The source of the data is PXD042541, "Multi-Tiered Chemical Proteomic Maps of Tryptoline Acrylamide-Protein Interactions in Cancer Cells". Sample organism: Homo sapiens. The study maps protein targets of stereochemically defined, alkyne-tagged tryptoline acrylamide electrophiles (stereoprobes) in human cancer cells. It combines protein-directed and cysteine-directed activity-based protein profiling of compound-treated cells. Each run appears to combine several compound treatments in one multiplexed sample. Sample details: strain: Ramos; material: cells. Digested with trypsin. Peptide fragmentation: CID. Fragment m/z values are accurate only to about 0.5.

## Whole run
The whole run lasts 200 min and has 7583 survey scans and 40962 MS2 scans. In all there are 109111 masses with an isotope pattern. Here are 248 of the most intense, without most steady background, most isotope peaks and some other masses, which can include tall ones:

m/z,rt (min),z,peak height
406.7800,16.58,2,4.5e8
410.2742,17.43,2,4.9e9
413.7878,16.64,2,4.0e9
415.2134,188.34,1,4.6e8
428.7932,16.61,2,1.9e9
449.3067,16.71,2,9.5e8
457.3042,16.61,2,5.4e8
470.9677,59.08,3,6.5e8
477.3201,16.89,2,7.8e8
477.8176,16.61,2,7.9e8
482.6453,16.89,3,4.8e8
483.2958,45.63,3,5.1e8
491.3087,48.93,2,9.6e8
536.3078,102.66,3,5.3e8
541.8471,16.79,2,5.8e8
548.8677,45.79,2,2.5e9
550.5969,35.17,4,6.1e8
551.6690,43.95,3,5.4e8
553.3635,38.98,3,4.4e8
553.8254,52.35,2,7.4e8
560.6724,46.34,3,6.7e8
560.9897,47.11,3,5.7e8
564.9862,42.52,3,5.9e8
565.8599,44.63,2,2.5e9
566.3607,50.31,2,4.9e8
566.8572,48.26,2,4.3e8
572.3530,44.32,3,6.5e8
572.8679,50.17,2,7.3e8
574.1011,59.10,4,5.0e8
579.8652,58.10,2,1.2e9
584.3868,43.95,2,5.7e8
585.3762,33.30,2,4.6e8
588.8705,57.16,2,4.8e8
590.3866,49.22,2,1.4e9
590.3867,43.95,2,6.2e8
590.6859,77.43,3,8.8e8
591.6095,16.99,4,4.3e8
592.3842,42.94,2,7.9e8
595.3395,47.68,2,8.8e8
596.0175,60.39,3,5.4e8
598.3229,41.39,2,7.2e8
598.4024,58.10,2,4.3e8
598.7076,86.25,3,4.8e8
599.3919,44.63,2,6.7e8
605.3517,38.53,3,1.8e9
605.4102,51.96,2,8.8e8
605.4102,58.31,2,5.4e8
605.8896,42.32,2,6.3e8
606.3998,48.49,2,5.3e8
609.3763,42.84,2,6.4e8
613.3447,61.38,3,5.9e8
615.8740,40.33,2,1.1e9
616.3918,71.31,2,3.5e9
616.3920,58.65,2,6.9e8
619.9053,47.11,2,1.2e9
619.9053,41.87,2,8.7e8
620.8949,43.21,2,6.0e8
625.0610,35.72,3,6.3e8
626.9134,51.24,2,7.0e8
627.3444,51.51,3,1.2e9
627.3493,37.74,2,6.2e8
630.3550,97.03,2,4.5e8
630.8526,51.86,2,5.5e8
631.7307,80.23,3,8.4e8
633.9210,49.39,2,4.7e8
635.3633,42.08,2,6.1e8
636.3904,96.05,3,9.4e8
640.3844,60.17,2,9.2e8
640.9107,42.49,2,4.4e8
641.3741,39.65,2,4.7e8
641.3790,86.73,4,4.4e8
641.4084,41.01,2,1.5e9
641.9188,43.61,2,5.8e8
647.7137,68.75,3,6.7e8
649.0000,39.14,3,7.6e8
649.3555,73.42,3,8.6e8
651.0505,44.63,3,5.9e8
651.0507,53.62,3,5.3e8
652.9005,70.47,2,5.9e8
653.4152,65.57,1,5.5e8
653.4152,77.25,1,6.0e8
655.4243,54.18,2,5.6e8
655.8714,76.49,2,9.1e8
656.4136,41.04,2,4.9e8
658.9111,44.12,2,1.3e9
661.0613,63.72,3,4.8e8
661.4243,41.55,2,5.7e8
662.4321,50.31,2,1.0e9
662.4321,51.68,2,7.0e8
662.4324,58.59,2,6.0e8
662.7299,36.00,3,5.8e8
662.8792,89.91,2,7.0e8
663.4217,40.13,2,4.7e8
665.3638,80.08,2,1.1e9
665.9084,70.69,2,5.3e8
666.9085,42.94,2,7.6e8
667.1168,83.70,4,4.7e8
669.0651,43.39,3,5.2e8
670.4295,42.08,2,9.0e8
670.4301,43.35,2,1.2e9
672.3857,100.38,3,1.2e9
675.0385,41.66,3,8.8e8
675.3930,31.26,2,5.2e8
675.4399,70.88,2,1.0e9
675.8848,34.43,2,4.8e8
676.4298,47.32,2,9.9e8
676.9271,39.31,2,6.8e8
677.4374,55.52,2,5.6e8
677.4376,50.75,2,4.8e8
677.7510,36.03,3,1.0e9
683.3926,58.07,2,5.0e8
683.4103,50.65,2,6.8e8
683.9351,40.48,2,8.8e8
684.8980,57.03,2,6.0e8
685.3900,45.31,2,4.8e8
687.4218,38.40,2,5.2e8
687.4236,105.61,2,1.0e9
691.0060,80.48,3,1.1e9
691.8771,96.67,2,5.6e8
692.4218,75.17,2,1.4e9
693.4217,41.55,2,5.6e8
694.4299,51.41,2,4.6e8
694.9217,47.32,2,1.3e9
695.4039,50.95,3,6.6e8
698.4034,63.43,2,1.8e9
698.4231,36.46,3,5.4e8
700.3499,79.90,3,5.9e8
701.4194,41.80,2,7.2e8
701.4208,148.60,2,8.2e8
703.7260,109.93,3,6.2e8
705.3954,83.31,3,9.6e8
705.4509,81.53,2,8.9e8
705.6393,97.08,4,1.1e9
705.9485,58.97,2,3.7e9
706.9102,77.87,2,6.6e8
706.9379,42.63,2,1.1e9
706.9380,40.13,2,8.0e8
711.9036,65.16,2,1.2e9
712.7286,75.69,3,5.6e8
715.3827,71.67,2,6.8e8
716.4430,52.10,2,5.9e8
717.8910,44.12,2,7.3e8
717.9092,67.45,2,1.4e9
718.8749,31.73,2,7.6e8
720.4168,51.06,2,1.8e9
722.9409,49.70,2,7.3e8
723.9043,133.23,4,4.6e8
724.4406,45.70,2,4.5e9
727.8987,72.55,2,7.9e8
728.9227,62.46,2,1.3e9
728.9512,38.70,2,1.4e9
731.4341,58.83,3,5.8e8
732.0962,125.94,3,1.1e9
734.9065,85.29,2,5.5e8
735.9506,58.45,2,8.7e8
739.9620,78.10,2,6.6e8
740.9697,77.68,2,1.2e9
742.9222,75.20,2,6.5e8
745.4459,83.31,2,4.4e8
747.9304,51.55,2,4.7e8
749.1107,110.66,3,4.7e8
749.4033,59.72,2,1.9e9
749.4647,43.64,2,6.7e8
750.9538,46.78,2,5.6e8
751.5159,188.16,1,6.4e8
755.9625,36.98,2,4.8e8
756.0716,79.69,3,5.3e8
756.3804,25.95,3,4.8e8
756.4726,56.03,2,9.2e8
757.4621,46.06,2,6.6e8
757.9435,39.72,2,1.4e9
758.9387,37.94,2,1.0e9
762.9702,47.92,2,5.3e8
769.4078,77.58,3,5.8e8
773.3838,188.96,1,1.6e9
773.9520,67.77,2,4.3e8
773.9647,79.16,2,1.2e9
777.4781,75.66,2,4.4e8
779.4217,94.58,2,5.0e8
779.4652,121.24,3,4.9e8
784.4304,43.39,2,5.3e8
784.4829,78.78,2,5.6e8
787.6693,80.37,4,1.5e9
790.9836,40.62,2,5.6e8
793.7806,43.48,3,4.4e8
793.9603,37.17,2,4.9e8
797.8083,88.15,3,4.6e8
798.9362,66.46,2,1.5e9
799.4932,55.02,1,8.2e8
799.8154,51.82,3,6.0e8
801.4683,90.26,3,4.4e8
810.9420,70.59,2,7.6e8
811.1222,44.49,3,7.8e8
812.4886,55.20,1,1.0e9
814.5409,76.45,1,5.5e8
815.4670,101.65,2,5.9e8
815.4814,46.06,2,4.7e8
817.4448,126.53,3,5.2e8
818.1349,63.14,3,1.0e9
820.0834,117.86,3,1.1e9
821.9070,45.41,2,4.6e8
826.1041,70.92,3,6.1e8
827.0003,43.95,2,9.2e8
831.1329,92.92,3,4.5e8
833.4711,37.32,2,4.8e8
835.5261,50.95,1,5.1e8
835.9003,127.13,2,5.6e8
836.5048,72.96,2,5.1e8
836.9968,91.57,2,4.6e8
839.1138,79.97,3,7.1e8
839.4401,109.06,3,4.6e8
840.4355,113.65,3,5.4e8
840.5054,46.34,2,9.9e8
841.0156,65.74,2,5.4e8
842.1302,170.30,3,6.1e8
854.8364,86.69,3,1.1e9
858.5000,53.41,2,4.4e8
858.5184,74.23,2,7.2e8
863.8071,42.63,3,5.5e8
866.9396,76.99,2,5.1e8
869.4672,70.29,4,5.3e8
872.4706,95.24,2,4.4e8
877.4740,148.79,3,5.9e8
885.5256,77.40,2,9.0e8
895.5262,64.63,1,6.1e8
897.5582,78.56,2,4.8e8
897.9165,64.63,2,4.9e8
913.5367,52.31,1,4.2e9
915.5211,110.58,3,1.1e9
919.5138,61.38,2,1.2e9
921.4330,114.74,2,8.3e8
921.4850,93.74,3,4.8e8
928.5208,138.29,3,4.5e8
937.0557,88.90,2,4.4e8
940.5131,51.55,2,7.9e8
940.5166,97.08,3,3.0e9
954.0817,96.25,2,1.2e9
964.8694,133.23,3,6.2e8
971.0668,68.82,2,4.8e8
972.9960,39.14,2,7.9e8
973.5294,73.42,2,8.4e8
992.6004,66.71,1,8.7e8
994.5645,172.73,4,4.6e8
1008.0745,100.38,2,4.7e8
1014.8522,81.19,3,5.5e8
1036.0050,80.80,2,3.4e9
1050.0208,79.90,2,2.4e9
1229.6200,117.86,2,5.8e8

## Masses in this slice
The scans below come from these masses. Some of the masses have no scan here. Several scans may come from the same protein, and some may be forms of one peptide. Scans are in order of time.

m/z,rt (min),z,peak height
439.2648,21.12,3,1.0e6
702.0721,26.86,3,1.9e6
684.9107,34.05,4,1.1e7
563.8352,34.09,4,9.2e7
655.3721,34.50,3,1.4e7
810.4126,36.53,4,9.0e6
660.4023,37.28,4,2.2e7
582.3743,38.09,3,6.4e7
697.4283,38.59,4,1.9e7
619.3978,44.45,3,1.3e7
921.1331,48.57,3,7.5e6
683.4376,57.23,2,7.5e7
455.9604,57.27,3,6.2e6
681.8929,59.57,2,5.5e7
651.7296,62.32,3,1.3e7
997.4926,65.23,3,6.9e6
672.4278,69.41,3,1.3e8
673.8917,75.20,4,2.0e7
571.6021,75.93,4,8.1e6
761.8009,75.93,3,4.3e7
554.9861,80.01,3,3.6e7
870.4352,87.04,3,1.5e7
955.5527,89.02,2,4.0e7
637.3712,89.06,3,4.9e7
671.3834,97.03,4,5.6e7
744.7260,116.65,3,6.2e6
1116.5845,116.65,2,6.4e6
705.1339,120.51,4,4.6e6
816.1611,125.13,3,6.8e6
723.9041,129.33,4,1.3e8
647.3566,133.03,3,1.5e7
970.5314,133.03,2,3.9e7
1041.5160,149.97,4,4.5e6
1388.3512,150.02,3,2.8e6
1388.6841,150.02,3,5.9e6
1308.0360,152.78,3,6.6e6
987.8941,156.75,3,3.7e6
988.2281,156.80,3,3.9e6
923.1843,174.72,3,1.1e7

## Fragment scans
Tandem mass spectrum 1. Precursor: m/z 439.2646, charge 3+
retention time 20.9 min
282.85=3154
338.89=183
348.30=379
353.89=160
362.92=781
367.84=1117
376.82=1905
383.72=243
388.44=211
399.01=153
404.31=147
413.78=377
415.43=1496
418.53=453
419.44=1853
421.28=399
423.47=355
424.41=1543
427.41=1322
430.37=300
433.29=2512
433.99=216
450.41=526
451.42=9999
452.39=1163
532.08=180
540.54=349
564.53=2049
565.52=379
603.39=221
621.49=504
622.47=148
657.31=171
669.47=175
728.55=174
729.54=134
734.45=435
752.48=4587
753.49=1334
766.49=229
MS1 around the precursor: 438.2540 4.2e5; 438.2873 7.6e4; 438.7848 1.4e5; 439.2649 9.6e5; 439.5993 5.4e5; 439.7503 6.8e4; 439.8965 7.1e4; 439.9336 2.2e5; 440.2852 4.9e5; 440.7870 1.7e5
Fragment ions: {"y1 +K[+304.2071]": 451.42, "y2 +I": 564.53, "y2^2": 282.85, "y3^2 +M": 348.30, "y7^2": 540.54, "b6": 621.49, "b7 +M": 752.48, "b7^2": 376.82, "b6-H2O": 603.39, "b7-H2O": 734.45, "b7-H2O^2": 367.84, "b8-H2O^2": 424.41, "b4 or b8^2": 433.29, "y1 isotope": 452.39, "y2 isotope": 565.52, "b6 isotope": 622.47, "b7 isotope": 753.49}
Proposed sequence: VHPVSTMIK[+304.2071]
Reliability: 0.98

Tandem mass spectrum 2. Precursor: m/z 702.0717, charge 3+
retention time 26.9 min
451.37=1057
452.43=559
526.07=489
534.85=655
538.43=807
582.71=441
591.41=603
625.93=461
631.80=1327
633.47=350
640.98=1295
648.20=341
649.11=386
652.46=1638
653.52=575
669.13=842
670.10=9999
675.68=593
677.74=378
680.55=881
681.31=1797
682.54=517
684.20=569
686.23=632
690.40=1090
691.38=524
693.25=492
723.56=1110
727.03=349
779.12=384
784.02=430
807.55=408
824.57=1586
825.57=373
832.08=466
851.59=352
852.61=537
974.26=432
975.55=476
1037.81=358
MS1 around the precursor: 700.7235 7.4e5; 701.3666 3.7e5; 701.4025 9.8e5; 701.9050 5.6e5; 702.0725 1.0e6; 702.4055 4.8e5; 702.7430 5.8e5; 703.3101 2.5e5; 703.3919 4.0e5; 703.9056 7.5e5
Fragment ions: {"y1 +K[+304.2071]": 451.37, "y2 +S": 538.43, "y3 +N": 652.46, "y4 +A": 723.56, "y5 +T": 824.57, "b8^2": 591.41, "b9^2 +V": 640.98, "b11^2 +TA": 727.03, "b12^2 +N": 784.02, "y5-NH3": 807.55, "y12^3 or b9-H2O^2": 631.80, "y3 isotope": 653.52, "y5 isotope": 825.57}
Proposed sequence: IVSGK[+304.2071]DYNVTANSK[+304.2071]
Reliability: 0.99

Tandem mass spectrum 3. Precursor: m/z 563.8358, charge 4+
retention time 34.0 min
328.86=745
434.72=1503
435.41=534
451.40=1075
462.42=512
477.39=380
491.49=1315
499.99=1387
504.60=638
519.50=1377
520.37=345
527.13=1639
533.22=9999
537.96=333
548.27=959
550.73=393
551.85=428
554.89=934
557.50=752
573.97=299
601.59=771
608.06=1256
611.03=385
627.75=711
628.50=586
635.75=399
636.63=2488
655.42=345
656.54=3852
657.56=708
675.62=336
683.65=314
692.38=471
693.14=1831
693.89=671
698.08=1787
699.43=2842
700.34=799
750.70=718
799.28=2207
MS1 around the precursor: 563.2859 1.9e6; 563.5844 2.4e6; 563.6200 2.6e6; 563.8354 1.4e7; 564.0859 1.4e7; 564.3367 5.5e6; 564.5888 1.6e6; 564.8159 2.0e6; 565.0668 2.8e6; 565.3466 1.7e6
Fragment ions: {"y1 +K[+304.2071]": 451.40, "y3^2 +K[+304.2071]D": 499.99, "y5^2 +TD": 608.06, "y6^2 +G": 636.63, "y7^2 +L": 693.14, "y8^2 +D": 750.70, "y9^2 +P": 799.28, "y9^3": 533.22, "b2 +[+304.2071]-TL": 519.50, "b3 +H": 656.54, "b5^2 +PD": 434.72, "b6^2 or a2": 491.49, "b2 isotope": 520.37, "b3 isotope": 657.56}
Proposed sequence: [+304.2071]-TLHPDLGTDK[+304.2071]DK[+304.2071]
Reliability: 0.99

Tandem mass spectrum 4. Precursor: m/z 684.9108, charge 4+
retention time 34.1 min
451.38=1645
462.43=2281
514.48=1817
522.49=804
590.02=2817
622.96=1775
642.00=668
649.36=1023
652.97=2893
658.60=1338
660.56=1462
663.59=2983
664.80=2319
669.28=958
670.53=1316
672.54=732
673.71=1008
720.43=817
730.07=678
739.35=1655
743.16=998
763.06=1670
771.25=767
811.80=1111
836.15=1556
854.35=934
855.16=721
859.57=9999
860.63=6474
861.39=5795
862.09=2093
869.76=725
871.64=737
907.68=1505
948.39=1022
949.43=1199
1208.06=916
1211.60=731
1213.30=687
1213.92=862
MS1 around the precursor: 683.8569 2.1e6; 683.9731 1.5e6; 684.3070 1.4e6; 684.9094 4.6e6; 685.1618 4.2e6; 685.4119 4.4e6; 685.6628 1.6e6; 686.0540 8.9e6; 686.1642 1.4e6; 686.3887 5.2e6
Fragment ions: {"y1 +K[+304.2071]": 451.38, "y2 +A": 522.49, "y5 +GEY": 871.64, "y11^2": 907.68, "b3^2 +[+304.2071]-AK[+304.2071]D": 462.43, "b6^2 +QGK[+304.2071]": 771.25, "b9^3 +PEV": 622.96, "b10^3 +G": 642.00, "b12^3 +EY": 739.35, "b13^3 +A": 763.06, "y8-H2O^2 or b8^3": 590.02}
Proposed sequence: [+304.2071]-AK[+304.2071]DQGK[+304.2071]PEVGEYAK[+304.2071]
Reliability: 0.95

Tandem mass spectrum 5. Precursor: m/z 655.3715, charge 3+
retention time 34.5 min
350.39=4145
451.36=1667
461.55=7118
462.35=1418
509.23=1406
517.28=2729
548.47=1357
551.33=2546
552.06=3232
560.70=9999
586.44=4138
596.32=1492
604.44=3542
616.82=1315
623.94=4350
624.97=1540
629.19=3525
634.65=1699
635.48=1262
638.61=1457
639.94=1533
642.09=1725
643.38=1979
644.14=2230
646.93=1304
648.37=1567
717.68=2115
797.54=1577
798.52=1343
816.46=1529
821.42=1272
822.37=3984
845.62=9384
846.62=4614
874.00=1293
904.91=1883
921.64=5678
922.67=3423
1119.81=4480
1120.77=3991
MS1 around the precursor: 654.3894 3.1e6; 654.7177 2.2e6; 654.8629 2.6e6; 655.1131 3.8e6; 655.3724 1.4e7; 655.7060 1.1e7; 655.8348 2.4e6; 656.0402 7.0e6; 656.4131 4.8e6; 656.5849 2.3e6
Fragment ions: {"y5": 596.32, "y8 +PEV": 921.64, "y8^2": 461.55, "y10 +PT": 1119.81, "y10^2": 560.70, "b3 +[+304.2071]-TPT": 604.44, "b4 +L": 717.68, "b5 +Q": 845.62, "b3-H2O": 586.44, "b5 isotope": 846.62, "y8 isotope": 922.67, "y10 isotope": 1120.77}
Proposed sequence: [+304.2071]-TPTLQPTPEVHNGLR
Reliability: 0.90

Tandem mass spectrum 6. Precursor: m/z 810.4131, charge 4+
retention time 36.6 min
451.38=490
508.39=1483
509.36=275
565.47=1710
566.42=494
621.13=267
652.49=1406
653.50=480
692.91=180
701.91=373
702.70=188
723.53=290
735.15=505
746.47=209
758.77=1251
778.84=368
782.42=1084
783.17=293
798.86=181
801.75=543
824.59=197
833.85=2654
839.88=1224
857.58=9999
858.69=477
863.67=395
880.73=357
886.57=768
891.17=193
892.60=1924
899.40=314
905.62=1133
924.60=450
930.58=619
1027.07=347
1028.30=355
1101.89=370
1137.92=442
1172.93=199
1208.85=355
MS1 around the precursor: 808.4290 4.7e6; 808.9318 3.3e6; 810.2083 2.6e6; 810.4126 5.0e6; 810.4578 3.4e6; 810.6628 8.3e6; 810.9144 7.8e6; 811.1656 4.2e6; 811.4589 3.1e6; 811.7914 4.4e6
Fragment ions: {"y1 +K[+304.2071]": 451.38, "y2 +G": 508.39, "y3 +G": 565.47, "y4 +S": 652.49, "y5 +A": 723.53, "y6 +T": 824.59, "b20^2": 880.73, "b26^2": 1101.89, "y17-H2O^2 or y17-NH3^2": 833.85, "y2 isotope": 509.36, "y3 isotope": 566.42, "y4 isotope": 653.50}
Proposed sequence: [+304.2071]-HGGGGGGGSGPSAGSGGGGFGGSAAVAAATASGGK[+304.2071]
Reliability: 0.90

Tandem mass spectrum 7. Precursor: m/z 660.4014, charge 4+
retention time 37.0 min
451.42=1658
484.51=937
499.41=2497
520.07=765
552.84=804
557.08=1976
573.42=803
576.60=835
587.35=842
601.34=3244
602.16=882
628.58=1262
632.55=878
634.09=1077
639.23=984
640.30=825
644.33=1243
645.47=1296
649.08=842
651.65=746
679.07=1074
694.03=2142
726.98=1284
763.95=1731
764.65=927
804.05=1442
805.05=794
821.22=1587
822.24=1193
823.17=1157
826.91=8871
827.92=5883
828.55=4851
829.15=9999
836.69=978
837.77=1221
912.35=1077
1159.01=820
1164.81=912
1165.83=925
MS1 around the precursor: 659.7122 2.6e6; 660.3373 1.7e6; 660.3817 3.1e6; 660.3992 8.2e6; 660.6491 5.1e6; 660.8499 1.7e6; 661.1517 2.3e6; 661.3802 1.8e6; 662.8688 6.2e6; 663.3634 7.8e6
Fragment ions: {"y1 +K[+304.2071]": 451.42, "y3^2 +K[+304.2071]N": 499.41, "y4^2 +D": 557.08, "y9^2": 836.69, "b3^2 +[+304.2071]-K[+304.2071]TE": 484.51, "b4^2 +A": 520.07, "b8^2": 763.95, "b6-H2O^2": 649.08, "b5^2 or y10^3": 601.34}
Proposed sequence: [+304.2071]-K[+304.2071]TEAYLPDDK[+304.2071]NK[+304.2071]
Reliability: 0.90

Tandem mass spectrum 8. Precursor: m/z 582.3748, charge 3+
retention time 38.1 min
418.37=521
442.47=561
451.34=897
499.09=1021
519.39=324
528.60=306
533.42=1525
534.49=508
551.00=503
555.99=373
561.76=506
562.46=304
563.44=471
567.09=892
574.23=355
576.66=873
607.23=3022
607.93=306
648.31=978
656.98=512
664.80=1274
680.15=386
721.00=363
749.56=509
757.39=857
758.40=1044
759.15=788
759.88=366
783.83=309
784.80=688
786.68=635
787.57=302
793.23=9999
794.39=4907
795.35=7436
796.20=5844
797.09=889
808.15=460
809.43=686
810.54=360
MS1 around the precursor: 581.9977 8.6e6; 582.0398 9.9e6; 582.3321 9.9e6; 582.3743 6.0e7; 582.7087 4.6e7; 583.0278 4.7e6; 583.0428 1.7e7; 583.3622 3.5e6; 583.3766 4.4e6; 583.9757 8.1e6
Fragment ions: {"y1 +K[+304.2071]": 451.34, "y3^2 +IK[+304.2071]": 499.09, "y4^2 +E": 563.44, "y5^2 +S": 607.23, "y6^2 +D": 664.80, "b1 +[+304.2071]-I": 418.37, "b2 +D": 533.42, "b4 +SE": 749.56, "b6^2 +IK[+304.2071]": 648.31, "p-H2O^3": 576.66, "b2 isotope": 534.49}
Proposed sequence: [+304.2071]-IDSEIK[+304.2071]K[+304.2071]
Reliability: 0.95

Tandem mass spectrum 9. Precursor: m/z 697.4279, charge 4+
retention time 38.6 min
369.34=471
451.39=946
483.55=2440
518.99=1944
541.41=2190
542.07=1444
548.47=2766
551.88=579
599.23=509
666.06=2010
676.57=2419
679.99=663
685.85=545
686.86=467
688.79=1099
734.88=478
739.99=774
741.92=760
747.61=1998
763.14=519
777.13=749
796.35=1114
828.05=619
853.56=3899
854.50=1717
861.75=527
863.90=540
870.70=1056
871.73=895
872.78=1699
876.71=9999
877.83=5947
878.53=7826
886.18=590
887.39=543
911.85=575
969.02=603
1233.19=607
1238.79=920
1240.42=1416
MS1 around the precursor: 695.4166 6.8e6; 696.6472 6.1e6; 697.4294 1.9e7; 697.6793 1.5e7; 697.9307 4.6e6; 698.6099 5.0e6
Fragment ions: {"y1 +K[+304.2071]": 451.39, "y2 +P": 548.47, "y4^2 +K[+304.2071]T": 541.41, "y8^2": 763.14, "y11^2 +APE": 911.85, "b1^2 +[+304.2071]-K[+304.2071]": 369.34, "b3^2 +VE": 483.55, "b4^2 +A": 518.99, "b9^2": 796.35, "b10^2 +D": 853.56}
Proposed sequence: [+304.2071]-K[+304.2071]VEAPETNIDK[+304.2071]TPK[+304.2071]
Reliability: 0.99

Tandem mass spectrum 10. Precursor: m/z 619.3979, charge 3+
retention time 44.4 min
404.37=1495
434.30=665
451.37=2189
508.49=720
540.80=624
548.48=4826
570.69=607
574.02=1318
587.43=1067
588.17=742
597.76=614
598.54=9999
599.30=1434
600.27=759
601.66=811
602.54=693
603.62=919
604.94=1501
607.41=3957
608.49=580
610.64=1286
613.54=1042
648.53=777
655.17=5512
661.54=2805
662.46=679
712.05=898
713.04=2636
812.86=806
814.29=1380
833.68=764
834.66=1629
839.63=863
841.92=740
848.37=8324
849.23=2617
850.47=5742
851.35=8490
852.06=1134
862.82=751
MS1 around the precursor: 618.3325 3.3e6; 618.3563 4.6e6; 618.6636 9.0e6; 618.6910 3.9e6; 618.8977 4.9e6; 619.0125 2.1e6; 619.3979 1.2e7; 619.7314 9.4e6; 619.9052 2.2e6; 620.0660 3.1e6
Fragment ions: {"y1 +K[+304.2071]": 451.37, "y2 +P": 548.48, "y5^2 +K[+304.2071]DL": 604.94, "y7^2 +TI": 712.05, "b1 +[+304.2071]-E": 434.30, "b3 +TI": 648.53, "b5^2 +K[+304.2071]D": 598.54, "b6^2 +L": 655.17, "y3 or y6^2": 661.54, "p-H2O^3": 613.54}
Proposed sequence: [+304.2071]-ETIK[+304.2071]DLPK[+304.2071]
Reliability: 0.99

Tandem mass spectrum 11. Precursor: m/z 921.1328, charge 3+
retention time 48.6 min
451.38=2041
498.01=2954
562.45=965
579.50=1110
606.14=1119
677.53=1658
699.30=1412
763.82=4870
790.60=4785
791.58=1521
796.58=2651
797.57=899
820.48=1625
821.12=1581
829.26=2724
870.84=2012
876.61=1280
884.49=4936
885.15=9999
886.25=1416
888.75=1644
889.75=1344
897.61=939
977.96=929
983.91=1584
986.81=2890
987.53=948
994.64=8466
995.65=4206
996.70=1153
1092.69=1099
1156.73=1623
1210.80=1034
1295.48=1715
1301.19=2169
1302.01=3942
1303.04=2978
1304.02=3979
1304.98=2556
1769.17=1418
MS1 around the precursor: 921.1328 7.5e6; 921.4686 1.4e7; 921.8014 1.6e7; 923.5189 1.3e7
Fragment ions: {"y1 +K[+304.2071]": 451.38, "y2 +Q": 579.50, "y4 +GC[+57.0215]": 796.58, "y5 +T": 897.61, "y6 +P": 994.64, "y6^2": 498.01, "y13^2": 986.81, "b3 +[+304.2071]-RSE": 677.53, "b4 +I": 790.60, "b7 +PC[+57.0215]Y": 1210.80, "b7^2": 606.14, "b8^2 +W": 699.30, "b9^2 +E": 763.82, "b10^2 +N": 820.48, "b11^2 +Q": 884.49, "b13^2 +PT": 983.91, "y2-NH3": 562.45, "b4 isotope": 791.58, "y4 isotope": 797.57, "y6 isotope": 995.65}
Proposed sequence: [+304.2071]-RSEIPC[+57.0215]YWENQPTGC[+57.0215]QK[+304.2071]
Reliability: 0.99

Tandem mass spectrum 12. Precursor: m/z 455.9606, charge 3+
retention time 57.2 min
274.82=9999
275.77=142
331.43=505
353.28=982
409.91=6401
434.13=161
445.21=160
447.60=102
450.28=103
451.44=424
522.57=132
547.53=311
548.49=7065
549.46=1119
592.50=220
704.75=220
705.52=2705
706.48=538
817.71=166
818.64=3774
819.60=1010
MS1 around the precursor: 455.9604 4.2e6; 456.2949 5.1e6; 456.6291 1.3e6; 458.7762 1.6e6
Fragment ions: {"y1 +K[+304.2071]": 451.44, "y2 +P": 548.49, "y2^2": 274.82, "y3^2 +L": 331.43, "b3 +[+304.2071]-ATD": 592.50, "b4 +I": 705.52, "b4^2": 353.28, "b5 +L": 818.64, "b5^2": 409.91, "y2 isotope": 549.46, "b4 isotope": 706.48, "b5 isotope": 819.60}
Proposed sequence: [+304.2071]-ATDILPK[+304.2071]
Reliability: 0.98

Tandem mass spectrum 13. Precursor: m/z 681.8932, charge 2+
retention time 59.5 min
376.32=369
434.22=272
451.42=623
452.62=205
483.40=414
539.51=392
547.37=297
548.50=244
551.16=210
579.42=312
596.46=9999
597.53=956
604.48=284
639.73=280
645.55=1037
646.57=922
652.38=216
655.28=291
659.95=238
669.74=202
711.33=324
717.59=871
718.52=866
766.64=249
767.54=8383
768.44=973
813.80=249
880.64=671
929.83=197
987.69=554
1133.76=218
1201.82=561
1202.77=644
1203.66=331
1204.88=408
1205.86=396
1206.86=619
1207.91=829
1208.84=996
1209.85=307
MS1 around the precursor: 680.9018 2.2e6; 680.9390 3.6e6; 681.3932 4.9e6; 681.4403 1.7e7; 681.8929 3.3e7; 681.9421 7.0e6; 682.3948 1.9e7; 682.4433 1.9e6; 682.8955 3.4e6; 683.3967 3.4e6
Fragment ions: {"y4": 483.40, "y5 +I": 596.46, "y8 +YLD": 987.69, "b1 +[+304.2071]-A": 376.32, "b2 +Y": 539.51, "b3 +L": 652.38, "b4 +D": 767.54, "b5 +I": 880.64, "y5-NH3": 579.42, "y5 isotope": 597.53, "b4 isotope": 768.44}
Proposed sequence: [+304.2071]-AYLDIPNPR
Reliability: 0.99

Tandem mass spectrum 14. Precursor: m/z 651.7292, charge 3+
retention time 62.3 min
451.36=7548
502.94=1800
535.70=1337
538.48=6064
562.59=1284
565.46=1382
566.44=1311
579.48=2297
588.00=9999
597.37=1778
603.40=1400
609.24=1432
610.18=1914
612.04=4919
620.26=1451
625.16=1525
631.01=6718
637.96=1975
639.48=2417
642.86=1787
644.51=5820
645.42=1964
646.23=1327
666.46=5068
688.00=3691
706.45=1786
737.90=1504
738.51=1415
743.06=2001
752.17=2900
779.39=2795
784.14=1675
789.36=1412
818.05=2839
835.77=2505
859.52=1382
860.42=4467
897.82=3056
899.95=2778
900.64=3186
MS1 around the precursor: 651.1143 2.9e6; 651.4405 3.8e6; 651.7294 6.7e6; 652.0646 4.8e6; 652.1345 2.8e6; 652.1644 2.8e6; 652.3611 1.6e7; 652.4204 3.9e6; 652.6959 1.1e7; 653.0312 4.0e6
Fragment ions: {"y1 +K[+304.2071]": 451.36, "y2 +Q": 579.48, "y3 +S": 666.46, "y4 +L": 779.39, "b6^2": 502.94, "b7^2 +A": 538.48, "b8^2 +V": 588.00, "b9^2 +L": 644.51, "b10^2 +S": 688.00, "b11^2 +Q": 752.17}
Proposed sequence: [+304.2071]-RVSEVEAVLSQK[+304.2071]
Reliability: 0.99

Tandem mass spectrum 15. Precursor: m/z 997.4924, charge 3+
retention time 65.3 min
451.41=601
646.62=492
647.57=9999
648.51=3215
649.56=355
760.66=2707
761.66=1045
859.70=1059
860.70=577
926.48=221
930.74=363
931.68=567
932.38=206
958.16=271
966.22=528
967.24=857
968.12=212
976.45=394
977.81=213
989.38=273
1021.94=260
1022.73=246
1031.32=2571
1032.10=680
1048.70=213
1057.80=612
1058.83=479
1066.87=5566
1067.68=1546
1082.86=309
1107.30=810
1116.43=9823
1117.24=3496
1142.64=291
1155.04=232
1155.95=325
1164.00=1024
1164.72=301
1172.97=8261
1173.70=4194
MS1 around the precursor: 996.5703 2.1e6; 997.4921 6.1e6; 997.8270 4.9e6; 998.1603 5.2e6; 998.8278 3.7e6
Fragment ions: {"y1 +K[+304.2071]": 451.41, "y3 +PV": 647.57, "y4 +L": 760.66, "y5 +V": 859.70, "y6 +A": 930.74, "b14": 1142.64, "b23^2": 931.68, "b24^2 +A": 967.24, "b26^2 +GA": 1031.32, "b27^2 +A": 1066.87, "b28^2 +V": 1116.43, "b29^2 +L": 1172.97, "b24-H2O^2": 958.16, "b28-H2O^2": 1107.30, "y3 isotope": 648.51, "y4 isotope": 761.66, "y5 isotope": 860.70}
Proposed sequence: SGGGSC[+57.0215]GGGGSYSASSSSSAAAAAGAAVLPVK[+304.2071]
Reliability: 0.60
Other possibilities: something unlisted 0.40

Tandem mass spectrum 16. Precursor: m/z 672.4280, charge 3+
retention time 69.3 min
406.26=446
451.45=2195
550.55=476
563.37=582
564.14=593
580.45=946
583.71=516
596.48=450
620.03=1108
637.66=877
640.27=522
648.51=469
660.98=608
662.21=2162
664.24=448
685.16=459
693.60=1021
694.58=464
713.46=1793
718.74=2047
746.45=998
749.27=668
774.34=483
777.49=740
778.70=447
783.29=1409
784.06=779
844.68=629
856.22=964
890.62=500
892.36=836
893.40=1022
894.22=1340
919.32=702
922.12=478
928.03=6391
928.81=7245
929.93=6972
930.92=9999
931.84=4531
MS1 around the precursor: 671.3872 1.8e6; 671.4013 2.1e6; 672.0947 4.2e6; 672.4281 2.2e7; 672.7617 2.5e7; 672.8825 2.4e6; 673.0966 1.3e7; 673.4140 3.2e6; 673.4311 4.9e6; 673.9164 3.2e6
Fragment ions: {"y1 +K[+304.2071]": 451.45, "y2 +E": 580.45, "y3 +L": 693.60, "y5^2 +IK[+304.2071]": 620.03, "y7^2 +EE": 749.27, "b1 +[+304.2071]-T": 406.26, "b3 +LE": 648.51, "b4 +E": 777.49, "b5 +I": 890.62, "b6^2 +K[+304.2071]": 662.21, "b7^2 +L": 718.74, "b8^2 +E": 783.29, "y3 isotope": 694.58}
Proposed sequence: [+304.2071]-TLEEIK[+304.2071]LEK[+304.2071]
Reliability: 0.99

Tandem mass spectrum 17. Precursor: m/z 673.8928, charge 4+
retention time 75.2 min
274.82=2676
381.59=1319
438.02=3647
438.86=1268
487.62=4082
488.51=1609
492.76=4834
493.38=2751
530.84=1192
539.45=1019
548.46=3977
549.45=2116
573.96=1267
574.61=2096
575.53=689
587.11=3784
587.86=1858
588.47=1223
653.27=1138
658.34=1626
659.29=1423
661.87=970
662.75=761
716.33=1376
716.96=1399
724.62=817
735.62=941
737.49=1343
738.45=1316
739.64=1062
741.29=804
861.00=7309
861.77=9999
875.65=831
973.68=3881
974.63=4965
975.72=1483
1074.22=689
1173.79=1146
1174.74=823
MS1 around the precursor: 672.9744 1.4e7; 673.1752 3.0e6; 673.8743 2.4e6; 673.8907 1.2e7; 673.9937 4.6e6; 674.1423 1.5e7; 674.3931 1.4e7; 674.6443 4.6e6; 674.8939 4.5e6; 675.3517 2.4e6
Fragment ions: {"y2 +PK[+304.2071]": 548.46, "y2^2": 274.82, "y6^2": 492.76, "b5^2": 438.02, "b6 +V": 973.68}
Proposed sequence: [+304.2071]-AQQELVPPQQQASPPQLPK[+304.2071]
Reliability: 0.60
Other possibilities: something unlisted 0.40

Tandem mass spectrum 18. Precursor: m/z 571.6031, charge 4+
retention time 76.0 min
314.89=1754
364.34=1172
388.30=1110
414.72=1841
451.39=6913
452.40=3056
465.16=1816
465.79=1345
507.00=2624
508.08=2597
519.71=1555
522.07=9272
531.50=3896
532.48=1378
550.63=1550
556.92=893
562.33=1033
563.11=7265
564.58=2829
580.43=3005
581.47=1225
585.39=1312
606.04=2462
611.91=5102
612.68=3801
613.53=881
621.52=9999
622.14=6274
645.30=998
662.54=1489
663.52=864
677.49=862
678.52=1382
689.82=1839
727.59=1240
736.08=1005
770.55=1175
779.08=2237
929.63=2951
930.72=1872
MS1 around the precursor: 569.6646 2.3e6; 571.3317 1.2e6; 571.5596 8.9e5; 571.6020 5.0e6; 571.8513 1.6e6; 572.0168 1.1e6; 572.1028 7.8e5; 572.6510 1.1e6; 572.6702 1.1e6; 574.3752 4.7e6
Fragment ions: {"y1 +K[+304.2071]": 451.39, "y2 +E": 580.43, "y3^2 +K[+304.2071]": 507.00, "y4^2 +D": 564.58, "y5^2 +N": 621.52, "y8^2 +SDI": 779.08, "y10^3 +PV": 585.39, "b2 +[+304.2071]-LI": 531.50, "b4 +PV": 727.59, "b6 +SD": 929.63, "b7^2 +I": 522.07, "y2-H2O": 562.33, "b2 isotope": 532.48, "y2 isotope": 581.47, "b6 isotope": 930.72}
Proposed sequence: [+304.2071]-LIPVSDINDK[+304.2071]EK[+304.2071]
Reliability: 0.99

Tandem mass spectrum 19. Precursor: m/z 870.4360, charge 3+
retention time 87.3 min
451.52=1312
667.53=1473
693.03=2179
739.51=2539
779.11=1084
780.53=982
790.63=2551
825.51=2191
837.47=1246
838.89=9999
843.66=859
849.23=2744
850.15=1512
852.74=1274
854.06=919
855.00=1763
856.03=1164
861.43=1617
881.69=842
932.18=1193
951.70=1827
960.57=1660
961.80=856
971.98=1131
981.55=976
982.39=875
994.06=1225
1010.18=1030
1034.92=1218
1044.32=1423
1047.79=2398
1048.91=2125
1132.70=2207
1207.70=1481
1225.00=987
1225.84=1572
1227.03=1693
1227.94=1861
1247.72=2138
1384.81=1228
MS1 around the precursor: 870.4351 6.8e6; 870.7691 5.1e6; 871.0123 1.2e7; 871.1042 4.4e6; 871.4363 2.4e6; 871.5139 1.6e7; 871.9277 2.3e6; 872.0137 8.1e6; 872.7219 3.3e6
Fragment ions: {"y7": 861.43, "y8 +V": 960.57, "y10 +GD": 1132.70, "y11 +D": 1247.72, "y12 +H": 1384.81, "y12^2": 693.03, "y14^2 +TA": 779.11, "y18^2": 971.98, "b3 +[+304.2071]-AC[+57.0215]M": 667.53, "b4 +L": 780.53, "b5 +T": 881.69, "b9": 1225.84, "b11^2 +HD": 739.51, "b13^2 +GD": 825.51, "b15^2 +VN": 932.18, "b16^2 +V": 981.55, "b9-H2O": 1207.70}
Proposed sequence: [+304.2071]-AC[+57.0215]MLTTATAHDGDVNVISWSR
Reliability: 0.99

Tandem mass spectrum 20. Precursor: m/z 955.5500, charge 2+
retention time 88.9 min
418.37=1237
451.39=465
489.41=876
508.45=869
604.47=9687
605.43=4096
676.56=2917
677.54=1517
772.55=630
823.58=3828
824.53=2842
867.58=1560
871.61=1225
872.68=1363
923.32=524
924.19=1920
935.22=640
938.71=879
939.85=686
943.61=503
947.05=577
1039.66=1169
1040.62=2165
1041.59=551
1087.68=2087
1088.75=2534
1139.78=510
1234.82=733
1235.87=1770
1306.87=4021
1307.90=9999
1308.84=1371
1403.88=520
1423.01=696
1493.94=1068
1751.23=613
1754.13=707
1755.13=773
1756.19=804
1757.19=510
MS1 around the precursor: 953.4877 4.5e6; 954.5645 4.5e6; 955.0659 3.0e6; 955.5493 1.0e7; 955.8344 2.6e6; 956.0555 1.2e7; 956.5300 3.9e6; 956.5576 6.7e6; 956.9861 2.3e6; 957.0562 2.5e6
Fragment ions: {"y1 +K[+304.2071]": 451.39, "y2 +G": 508.45, "y4 +PA": 676.56, "y5 +F": 823.58, "y6 +D": 938.71, "y7 +T": 1039.66, "y10 +PAV": 1306.87, "b1 +[+304.2071]-L": 418.37, "b2 +A": 489.41, "b3 +D": 604.47, "b5 +PA": 772.55, "b6 +V": 871.61, "b8 +TD": 1087.68, "b9 +F": 1234.82, "y11-H2O": 1403.88, "b3 isotope": 605.43, "y4 isotope": 677.54}
Proposed sequence: [+304.2071]-LADPAVTDFPAGK[+304.2071]
Reliability: 0.99

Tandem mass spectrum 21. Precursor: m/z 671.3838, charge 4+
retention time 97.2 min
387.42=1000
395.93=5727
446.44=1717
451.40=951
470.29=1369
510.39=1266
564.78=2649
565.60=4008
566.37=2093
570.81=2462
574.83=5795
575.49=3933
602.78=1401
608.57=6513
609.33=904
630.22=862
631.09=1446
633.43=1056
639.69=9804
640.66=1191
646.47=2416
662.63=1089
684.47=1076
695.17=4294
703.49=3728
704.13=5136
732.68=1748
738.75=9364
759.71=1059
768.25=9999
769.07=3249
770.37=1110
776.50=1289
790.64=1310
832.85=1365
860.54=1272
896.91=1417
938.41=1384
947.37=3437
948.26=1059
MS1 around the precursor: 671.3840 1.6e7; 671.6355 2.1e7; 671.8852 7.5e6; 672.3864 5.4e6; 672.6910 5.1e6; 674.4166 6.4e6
Fragment ions: {"y1 +K[+304.2071]": 451.40, "y2 +N": 565.60, "y4 +PQ": 790.64, "y4^2": 395.93, "y5^2 +T": 446.44, "y6^2 +Q": 510.39, "y7^2 +E": 574.83, "y8^2 +E": 639.69, "y9^3 +K[+304.2071]": 570.81, "y10^3 +L": 608.57, "y13^3 +YNL": 738.75, "b4": 470.29, "b5 +Y": 633.43, "b7 +NL": 860.54, "b9^2 +LK[+304.2071]": 703.49, "b10^2 +E": 768.25, "b11^2 +E": 832.85, "b12^2 +Q": 896.91, "b13^2 +T": 947.37}
Proposed sequence: DQLIYNLLK[+304.2071]EEQTPQNK[+304.2071]
Reliability: 0.99

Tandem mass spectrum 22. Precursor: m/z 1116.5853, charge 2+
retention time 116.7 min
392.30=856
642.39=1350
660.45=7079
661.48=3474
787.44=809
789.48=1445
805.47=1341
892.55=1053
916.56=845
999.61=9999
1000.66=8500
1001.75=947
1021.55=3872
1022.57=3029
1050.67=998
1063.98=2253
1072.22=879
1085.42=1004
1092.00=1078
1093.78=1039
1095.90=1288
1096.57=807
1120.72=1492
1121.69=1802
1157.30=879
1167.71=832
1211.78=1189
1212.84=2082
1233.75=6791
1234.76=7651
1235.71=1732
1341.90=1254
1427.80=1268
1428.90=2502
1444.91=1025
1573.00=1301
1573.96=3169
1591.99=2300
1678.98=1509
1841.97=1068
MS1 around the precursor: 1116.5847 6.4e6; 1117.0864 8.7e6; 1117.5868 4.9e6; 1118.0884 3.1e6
Fragment ions: {"y6": 660.45, "y7 +E": 789.48, "y9 +PI": 999.61, "y11 +VL": 1211.78, "y13 +SE": 1427.80, "b1 +[+304.2071]-S": 392.30, "b3 +YS": 642.39, "b4 +Y": 805.47, "b5 +S": 892.55, "b6 +E": 1021.55, "b7 +V": 1120.72, "b8 +L": 1233.75, "b11 +PIE": 1573.00, "b4-H2O": 787.44, "y6 isotope": 661.48, "b6 isotope": 1022.57}
Proposed sequence: [+304.2071]-SYSYSEVLPIEGPPSFR
Reliability: 0.99

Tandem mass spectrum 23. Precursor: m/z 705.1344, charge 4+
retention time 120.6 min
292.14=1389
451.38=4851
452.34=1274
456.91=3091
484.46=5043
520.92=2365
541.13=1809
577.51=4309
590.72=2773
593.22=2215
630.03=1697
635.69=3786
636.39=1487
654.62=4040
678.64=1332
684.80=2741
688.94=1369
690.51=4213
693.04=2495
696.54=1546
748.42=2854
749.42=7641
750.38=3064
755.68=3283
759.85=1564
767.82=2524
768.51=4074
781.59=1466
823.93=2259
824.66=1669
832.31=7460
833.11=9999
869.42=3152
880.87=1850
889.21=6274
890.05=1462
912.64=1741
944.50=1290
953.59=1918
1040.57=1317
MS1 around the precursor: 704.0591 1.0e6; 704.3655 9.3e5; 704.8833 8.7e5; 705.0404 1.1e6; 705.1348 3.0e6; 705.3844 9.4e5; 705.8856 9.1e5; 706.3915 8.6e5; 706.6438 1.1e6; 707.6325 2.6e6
Fragment ions: {"y1 +K[+304.2071]": 451.38, "y5^2": 484.46, "y6^2 +L": 541.13, "y8^2 +QV": 654.62, "y10^2 +NI": 767.82, "y11^2 +E": 832.31, "y12^2 +L": 889.21, "y12^3": 593.22, "y13^3 +Q": 635.69, "b4": 749.42, "b5 +Y": 912.64, "b6 +Q": 1040.57, "b6^2": 520.92, "b10^2": 755.68, "b12^2 +QV": 869.42, "y1 isotope": 452.34, "b4 isotope": 750.38}
Proposed sequence: [+304.2071]-SDLEYQLENIQVLYSHEK[+304.2071] selected as M+1
Reliability: 0.95

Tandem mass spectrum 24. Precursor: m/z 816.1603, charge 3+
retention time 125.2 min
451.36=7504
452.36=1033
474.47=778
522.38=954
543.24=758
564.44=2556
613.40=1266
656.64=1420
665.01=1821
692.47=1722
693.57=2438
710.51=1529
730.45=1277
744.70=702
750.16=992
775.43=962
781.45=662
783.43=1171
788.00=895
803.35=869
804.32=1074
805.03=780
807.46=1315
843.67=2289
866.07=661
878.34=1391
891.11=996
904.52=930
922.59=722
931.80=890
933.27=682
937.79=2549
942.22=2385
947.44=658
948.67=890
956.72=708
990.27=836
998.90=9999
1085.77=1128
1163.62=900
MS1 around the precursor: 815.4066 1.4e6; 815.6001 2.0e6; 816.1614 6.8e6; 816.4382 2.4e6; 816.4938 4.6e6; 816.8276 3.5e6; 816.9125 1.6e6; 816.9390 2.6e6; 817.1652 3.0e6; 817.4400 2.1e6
Fragment ions: {"y1 +K[+304.2071]": 451.36, "y2 +L": 564.44, "y3 +Q": 692.47, "y5 +QQ": 948.67, "b4": 744.70, "b5 +V": 843.67, "b6 +L": 956.72, "b7 +E": 1085.77, "b9^2 +NE": 665.01, "b10^2 +G": 693.57, "b11^2 +L": 750.16, "b13^2 +QQ": 878.34, "b15^2 +QL": 998.90, "b12-H2O^2": 805.03, "b14-H2O^2": 933.27, "b14^2 or y14-H2O^2": 942.22, "y1 isotope": 452.36}
Proposed sequence: [+304.2071]-IQVVVLENEGLQQQLK[+304.2071]
Reliability: 0.99

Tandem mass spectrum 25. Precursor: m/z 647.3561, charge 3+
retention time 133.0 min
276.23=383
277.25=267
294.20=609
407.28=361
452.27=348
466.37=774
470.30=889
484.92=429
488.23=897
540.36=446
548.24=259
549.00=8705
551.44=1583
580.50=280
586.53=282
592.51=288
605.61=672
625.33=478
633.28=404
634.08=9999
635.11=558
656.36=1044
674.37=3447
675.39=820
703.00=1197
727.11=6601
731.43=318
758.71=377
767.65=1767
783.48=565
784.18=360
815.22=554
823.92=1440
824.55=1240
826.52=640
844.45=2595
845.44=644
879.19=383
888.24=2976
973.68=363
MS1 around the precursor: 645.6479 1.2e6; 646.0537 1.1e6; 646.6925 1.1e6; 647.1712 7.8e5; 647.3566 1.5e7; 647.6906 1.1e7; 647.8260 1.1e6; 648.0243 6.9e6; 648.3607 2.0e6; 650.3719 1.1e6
Fragment ions: {"y2 +QF": 294.20, "y3 +L": 407.28, "y5^2 +K[+304.2071]E": 484.92, "y6^2 +Q": 549.00, "y7^2 +I": 605.61, "y8^2 +G": 634.08, "y9^2 +W": 727.11, "y10^2 +L": 783.48, "b5": 488.23, "b6 +W": 674.37, "b7 +G": 731.43, "b8 +I": 844.45, "b10^2 +QK[+304.2071]": 703.00, "b11^2 +E": 767.65, "b12^2 +L": 823.92, "b13^2 +Q": 888.24, "y2-H2O": 276.23, "b5-H2O": 470.30, "b6-H2O": 656.36, "b8-H2O": 826.52, "b6 isotope": 675.39, "b8 isotope": 845.44}
Proposed sequence: SADTLWGIQK[+304.2071]ELQF
Reliability: 0.99

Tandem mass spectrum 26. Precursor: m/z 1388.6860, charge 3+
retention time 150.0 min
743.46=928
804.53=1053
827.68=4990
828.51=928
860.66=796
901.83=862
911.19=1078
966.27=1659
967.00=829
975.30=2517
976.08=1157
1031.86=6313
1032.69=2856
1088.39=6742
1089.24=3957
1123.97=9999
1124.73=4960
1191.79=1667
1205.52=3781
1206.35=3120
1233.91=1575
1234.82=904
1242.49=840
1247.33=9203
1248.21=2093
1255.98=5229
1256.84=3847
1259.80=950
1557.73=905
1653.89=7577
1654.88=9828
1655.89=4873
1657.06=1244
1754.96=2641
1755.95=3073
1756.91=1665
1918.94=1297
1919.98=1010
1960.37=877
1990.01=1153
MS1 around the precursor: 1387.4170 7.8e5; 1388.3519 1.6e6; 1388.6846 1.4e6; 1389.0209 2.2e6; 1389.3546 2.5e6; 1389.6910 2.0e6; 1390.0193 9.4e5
Fragment ions: {"y6": 743.46, "y14": 1653.89, "y14^2": 827.68, "y15 +T": 1754.96, "b10": 1259.80, "b14^2": 860.66, "b15^2 +T": 911.19, "b16^2 +Q": 975.30, "b17^2 +L": 1031.86, "b18^2 +L": 1088.39, "b19^2 +A": 1123.97, "b20^2 +Y": 1205.52, "b21^2 +T": 1255.98, "y15 isotope": 1755.95}
Proposed sequence: [+304.2071]-HGIGLSTSSDSEMITQLLAYTPPQEQDDTPDWVAR selected as M+1
Reliability: 0.60
Other possibilities: [+304.2071]-HGIGLSTSSDSEMITQ[+0.9840]LLAYTPPQEQDDTPDWVAR 0.10; [+304.2071]-HGIGLSTSSDSEMITQLLAYTPPQEQ[+0.9840]DDTPDWVAR 0.05; something unlisted 0.25

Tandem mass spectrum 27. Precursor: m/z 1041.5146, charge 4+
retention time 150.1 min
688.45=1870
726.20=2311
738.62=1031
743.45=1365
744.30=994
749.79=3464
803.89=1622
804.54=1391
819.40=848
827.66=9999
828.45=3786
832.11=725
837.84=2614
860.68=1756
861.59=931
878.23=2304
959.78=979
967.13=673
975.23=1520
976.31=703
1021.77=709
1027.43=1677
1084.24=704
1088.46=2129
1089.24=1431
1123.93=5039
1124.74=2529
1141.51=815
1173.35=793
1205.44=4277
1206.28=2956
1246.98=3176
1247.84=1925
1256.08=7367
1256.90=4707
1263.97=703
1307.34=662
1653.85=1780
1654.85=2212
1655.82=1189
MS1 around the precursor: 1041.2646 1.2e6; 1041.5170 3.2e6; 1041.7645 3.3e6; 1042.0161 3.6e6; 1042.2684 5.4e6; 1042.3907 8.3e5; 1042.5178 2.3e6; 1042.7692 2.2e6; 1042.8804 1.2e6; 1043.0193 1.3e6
Fragment ions: {"y6": 743.45, "y14": 1653.85, "y14^2": 827.66, "y15^2 +T": 878.23, "b12^2": 738.62, "b13^2 +M": 803.89, "b14^2 +I": 860.68, "b16^2 +TQ": 975.23, "b18^2 +LL": 1088.46, "b19^2 +A": 1123.93, "b20^2 +Y": 1205.44, "b21^2 +T": 1256.08, "y16^2 or y8": 959.78, "y14 isotope": 1654.85}
Proposed sequence: [+304.2071]-HGIGLSTSSDSEMITQLLAYTPPQEQDDTPDWVAR
Reliability: 0.90

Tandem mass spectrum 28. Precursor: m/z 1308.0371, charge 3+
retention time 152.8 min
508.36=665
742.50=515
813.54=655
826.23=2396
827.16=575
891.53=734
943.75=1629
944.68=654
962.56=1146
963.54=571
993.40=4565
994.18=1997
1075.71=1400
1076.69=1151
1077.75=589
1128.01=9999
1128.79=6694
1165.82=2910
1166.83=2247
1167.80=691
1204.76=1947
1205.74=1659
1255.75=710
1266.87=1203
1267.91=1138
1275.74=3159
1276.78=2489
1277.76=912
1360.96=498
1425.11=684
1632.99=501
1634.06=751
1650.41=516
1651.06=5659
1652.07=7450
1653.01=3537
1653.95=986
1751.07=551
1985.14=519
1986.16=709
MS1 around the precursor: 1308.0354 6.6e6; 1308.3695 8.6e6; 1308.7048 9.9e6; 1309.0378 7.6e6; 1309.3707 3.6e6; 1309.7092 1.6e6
Fragment ions: {"y2 +GK[+304.2071]": 508.36, "y4 +YA": 742.50, "y5 +A": 813.54, "y9": 1165.82, "y10 +T": 1266.87, "y14": 1651.06, "y14^2": 826.23, "b5": 891.53, "b6 +A": 962.56, "b8 +IE": 1204.76, "b9 +A": 1275.74, "b15^2": 943.75, "b16 +V": 1985.14, "b16^2": 993.40, "y14-H2O": 1632.99, "y14-NH3": 1634.06, "b19-H2O^2": 1128.01, "b7 or y19^2": 1075.71, "b6 isotope": 963.54, "y9 isotope": 1166.83, "b8 isotope": 1205.74, "y10 isotope": 1267.91, "b9 isotope": 1276.78, "b16 isotope": 1986.16}
Proposed sequence: [+304.2071]-C[+57.0215]GQQLAIEAPVDADLVSTVPESATPAALAYAGK[+304.2071]
Reliability: 0.90

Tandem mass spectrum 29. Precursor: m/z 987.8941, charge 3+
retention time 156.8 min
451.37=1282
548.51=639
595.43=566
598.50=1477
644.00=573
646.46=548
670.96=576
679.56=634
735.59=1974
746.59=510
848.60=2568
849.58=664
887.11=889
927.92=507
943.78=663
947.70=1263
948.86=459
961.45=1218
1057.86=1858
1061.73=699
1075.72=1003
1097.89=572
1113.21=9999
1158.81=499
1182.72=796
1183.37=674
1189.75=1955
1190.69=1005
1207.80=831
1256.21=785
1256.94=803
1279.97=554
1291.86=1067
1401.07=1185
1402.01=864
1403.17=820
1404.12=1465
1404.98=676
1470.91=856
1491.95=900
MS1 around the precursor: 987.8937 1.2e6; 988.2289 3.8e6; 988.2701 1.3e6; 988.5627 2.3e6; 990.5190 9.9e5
Fragment ions: {"y1 +K[+304.2071]": 451.37, "y2 +F": 598.50, "y3 +H": 735.59, "y5 +VL": 947.70, "y6 +N": 1061.73, "y8 +TE": 1291.86, "y10 +SI": 1491.95, "y10^2": 746.59, "y18^2": 1158.81, "y20^2 +EL": 1279.97, "b7": 1075.72, "b8 +N": 1189.75, "b9^2 +P": 644.00, "b10^2 +A": 679.56, "b11 +I": 1470.91, "b19^2": 1182.72, "b20^2 +F": 1256.21, "y4 or b5": 848.60, "y16^2 or b17^2": 1057.86, "y5 isotope": 948.86}
Proposed sequence: [+304.2071]-VELSDVQNPAISITENVLHFK[+304.2071]
Reliability: 0.99

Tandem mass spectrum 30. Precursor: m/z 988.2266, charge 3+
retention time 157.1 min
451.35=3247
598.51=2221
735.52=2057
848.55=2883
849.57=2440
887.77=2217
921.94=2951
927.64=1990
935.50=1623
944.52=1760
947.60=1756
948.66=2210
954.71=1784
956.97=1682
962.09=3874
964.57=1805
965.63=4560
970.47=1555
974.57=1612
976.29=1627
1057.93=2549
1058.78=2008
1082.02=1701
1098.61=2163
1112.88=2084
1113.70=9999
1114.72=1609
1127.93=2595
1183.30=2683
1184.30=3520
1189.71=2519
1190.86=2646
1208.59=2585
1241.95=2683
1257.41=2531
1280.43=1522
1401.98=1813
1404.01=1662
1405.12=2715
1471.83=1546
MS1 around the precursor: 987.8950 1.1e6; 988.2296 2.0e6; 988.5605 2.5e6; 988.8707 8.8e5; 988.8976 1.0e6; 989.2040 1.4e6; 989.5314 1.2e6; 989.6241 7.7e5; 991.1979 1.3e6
Compared with scan 29, this peptide measures about 1.00 Da heavier. Shared peaks include scan 29's b8, y1, y2, y3 and y20^2.
Fragment ions: {"y1 +K[+304.2071]": 451.35, "y2 +F": 598.51, "y3 +H": 735.52, "y13^2": 887.77, "y14^2 +N": 944.52, "y20^2": 1280.43, "b8": 1189.71, "b19^2": 1183.30, "y4 or b5": 848.55, "b6 or y5": 947.60, "b17^2 or y16^2": 1057.93}
Proposed sequence: [+304.2071]-VELSDVQNPAISITEN[+0.9840]VLHFK[+304.2071]
Reliability: 0.50
Other possibilities: something unlisted 0.50

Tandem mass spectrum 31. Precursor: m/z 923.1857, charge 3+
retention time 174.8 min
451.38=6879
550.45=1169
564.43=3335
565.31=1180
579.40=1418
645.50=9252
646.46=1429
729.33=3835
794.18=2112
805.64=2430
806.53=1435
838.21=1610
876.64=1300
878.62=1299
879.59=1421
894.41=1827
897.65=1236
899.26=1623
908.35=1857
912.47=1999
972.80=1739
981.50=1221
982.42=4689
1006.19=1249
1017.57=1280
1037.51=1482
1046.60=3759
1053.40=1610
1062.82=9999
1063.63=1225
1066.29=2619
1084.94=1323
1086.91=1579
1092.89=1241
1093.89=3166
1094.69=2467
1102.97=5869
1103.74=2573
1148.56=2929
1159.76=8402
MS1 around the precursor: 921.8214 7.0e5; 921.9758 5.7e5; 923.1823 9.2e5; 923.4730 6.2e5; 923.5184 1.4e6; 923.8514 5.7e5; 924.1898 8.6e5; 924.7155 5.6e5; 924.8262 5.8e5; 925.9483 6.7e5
Fragment ions: {"y1 +K[+304.2071]": 451.38, "y2 +L": 564.43, "y12^2": 838.21, "b13^2": 794.18, "b15^2 +DI": 908.35, "b16^2 +F": 981.50, "b18^2 +EL": 1102.97, "b15-H2O^2": 899.26, "b16-H2O^2": 972.80, "b18-H2O^2 or b8": 1093.89, "y2 isotope": 565.31}
Proposed sequence: [+304.2071]-ALLSSSDDPPAEVDIFELLK[+304.2071]
Reliability: 0.90

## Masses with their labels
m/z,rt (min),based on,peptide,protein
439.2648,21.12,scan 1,VHPVSTMIK[+304.2071],LDHA
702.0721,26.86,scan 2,IVSGK[+304.2071]DYNVTANSK[+304.2071],LDHA
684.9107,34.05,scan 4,[+304.2071]-AK[+304.2071]DQGK[+304.2071]PEVGEYAK[+304.2071],CIT
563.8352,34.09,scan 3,[+304.2071]-TLHPDLGTDK[+304.2071]DK[+304.2071],LDHA
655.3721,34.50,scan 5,[+304.2071]-TPTLQPTPEVHNGLR,ZC3H11A (or a close relative)
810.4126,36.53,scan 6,[+304.2071]-HGGGGGGGSGPSAGSGGGGFGGSAAVAAATASGGK[+304.2071],SUZ12
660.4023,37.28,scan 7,[+304.2071]-K[+304.2071]TEAYLPDDK[+304.2071]NK[+304.2071],SEC16A
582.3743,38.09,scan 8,[+304.2071]-IDSEIK[+304.2071]K[+304.2071],ZC3H11A (or a close relative)
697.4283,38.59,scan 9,[+304.2071]-K[+304.2071]VEAPETNIDK[+304.2071]TPK[+304.2071],ZC3H11A
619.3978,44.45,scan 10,[+304.2071]-ETIK[+304.2071]DLPK[+304.2071],TBC1D9B
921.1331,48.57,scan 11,[+304.2071]-RSEIPC[+57.0215]YWENQPTGC[+57.0215]QK[+304.2071],ZC3H11A (or a close relative)
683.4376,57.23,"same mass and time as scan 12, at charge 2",[+304.2071]-ATDILPK[+304.2071],TRAP1
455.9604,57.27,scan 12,[+304.2071]-ATDILPK[+304.2071],TRAP1
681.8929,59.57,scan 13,[+304.2071]-AYLDIPNPR,CIT
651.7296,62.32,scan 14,[+304.2071]-RVSEVEAVLSQK[+304.2071],CIT
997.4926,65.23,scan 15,SGGGSC[+57.0215]GGGGSYSASSSSSAAAAAGAAVLPVK[+304.2071] (uncertain),"SUZ12, if the peptide is right"
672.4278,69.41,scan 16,[+304.2071]-TLEEIK[+304.2071]LEK[+304.2071],ZC3H11A
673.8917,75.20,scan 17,[+304.2071]-AQQELVPPQQQASPPQLPK[+304.2071] (uncertain),"SEC16A, if the peptide is right"
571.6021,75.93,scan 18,[+304.2071]-LIPVSDINDK[+304.2071]EK[+304.2071],PPAT
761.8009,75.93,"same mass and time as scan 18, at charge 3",[+304.2071]-LIPVSDINDK[+304.2071]EK[+304.2071],PPAT
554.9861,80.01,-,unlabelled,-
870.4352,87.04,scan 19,[+304.2071]-AC[+57.0215]MLTTATAHDGDVNVISWSR,GRWD1
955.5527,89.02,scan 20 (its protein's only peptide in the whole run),[+304.2071]-LADPAVTDFPAGK[+304.2071],ZNF346 (rests on one peptide)
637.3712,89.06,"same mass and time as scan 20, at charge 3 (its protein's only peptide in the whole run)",[+304.2071]-LADPAVTDFPAGK[+304.2071],ZNF346 (rests on one peptide)
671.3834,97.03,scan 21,DQLIYNLLK[+304.2071]EEQTPQNK[+304.2071],LDHA
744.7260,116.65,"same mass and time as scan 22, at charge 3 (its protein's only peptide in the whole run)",[+304.2071]-SYSYSEVLPIEGPPSFR,RGP1 (rests on one peptide)
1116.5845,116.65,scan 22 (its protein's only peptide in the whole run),[+304.2071]-SYSYSEVLPIEGPPSFR,RGP1 (rests on one peptide)
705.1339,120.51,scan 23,[+304.2071]-SDLEYQLENIQVLYSHEK[+304.2071] selected as M+1,CIT
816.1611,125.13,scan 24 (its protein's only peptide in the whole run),[+304.2071]-IQVVVLENEGLQQQLK[+304.2071],SDCCAG8 (rests on one peptide)
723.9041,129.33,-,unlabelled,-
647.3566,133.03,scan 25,SADTLWGIQK[+304.2071]ELQF,LDHA
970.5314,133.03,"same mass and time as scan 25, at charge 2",SADTLWGIQK[+304.2071]ELQF,LDHA
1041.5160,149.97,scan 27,[+304.2071]-HGIGLSTSSDSEMITQLLAYTPPQEQDDTPDWVAR,PPAT
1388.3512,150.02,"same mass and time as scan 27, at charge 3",[+304.2071]-HGIGLSTSSDSEMITQLLAYTPPQEQDDTPDWVAR,PPAT
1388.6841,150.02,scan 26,[+304.2071]-HGIGLSTSSDSEMITQLLAYTPPQEQDDTPDWVAR selected as M+1 (uncertain),"PPAT, if the peptide is right"
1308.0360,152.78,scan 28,[+304.2071]-C[+57.0215]GQQLAIEAPVDADLVSTVPESATPAALAYAGK[+304.2071],PPAT
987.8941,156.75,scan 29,[+304.2071]-VELSDVQNPAISITENVLHFK[+304.2071],HACD3
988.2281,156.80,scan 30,[+304.2071]-VELSDVQNPAISITEN[+0.9840]VLHFK[+304.2071] (uncertain),"HACD3, if the peptide is right"
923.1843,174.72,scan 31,[+304.2071]-ALLSSSDDPPAEVDIFELLK[+304.2071],TBC1D9B

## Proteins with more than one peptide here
- Scans 1, 2, 3, 21 and 25: 5 peptides of L-lactate dehydrogenase A chain (LDHA, P00338). These scans cover residues 6-22, 77-90, 213-224, 270-278 and 319-332 of its 332 residues.
- Scans 4, 13, 14 and 23: 4 peptides of Citron Rho-interacting kinase (CIT, O14578). These scans cover residues 478-489, 613-626, 1192-1209 and 1864-1872 of its 2027 residues.
- Scans 5, 8, 9, 11 and 16: 5 peptides of Zinc finger CCCH domain-containing protein 11A (ZC3H11A, O75152). These scans cover residues 61-77, 179-193, 310-323, 436-442 and 473-481 of its 810 residues. 3 of the peptides could also come from a close relative.
- Scans 10 and 31: 2 peptides of TBC1 domain family member 9B (TBC1D9B, Q66K14). These scans cover residues 749-768 and 1014-1021 of its 1250 residues.
- Scans 18, 27 and 28: 3 peptides of Amidophosphoribosyltransferase (PPAT, Q06203). These scans cover residues 138-172, 211-222 and 306-338 of its 517 residues. Scan 26 may belong here too.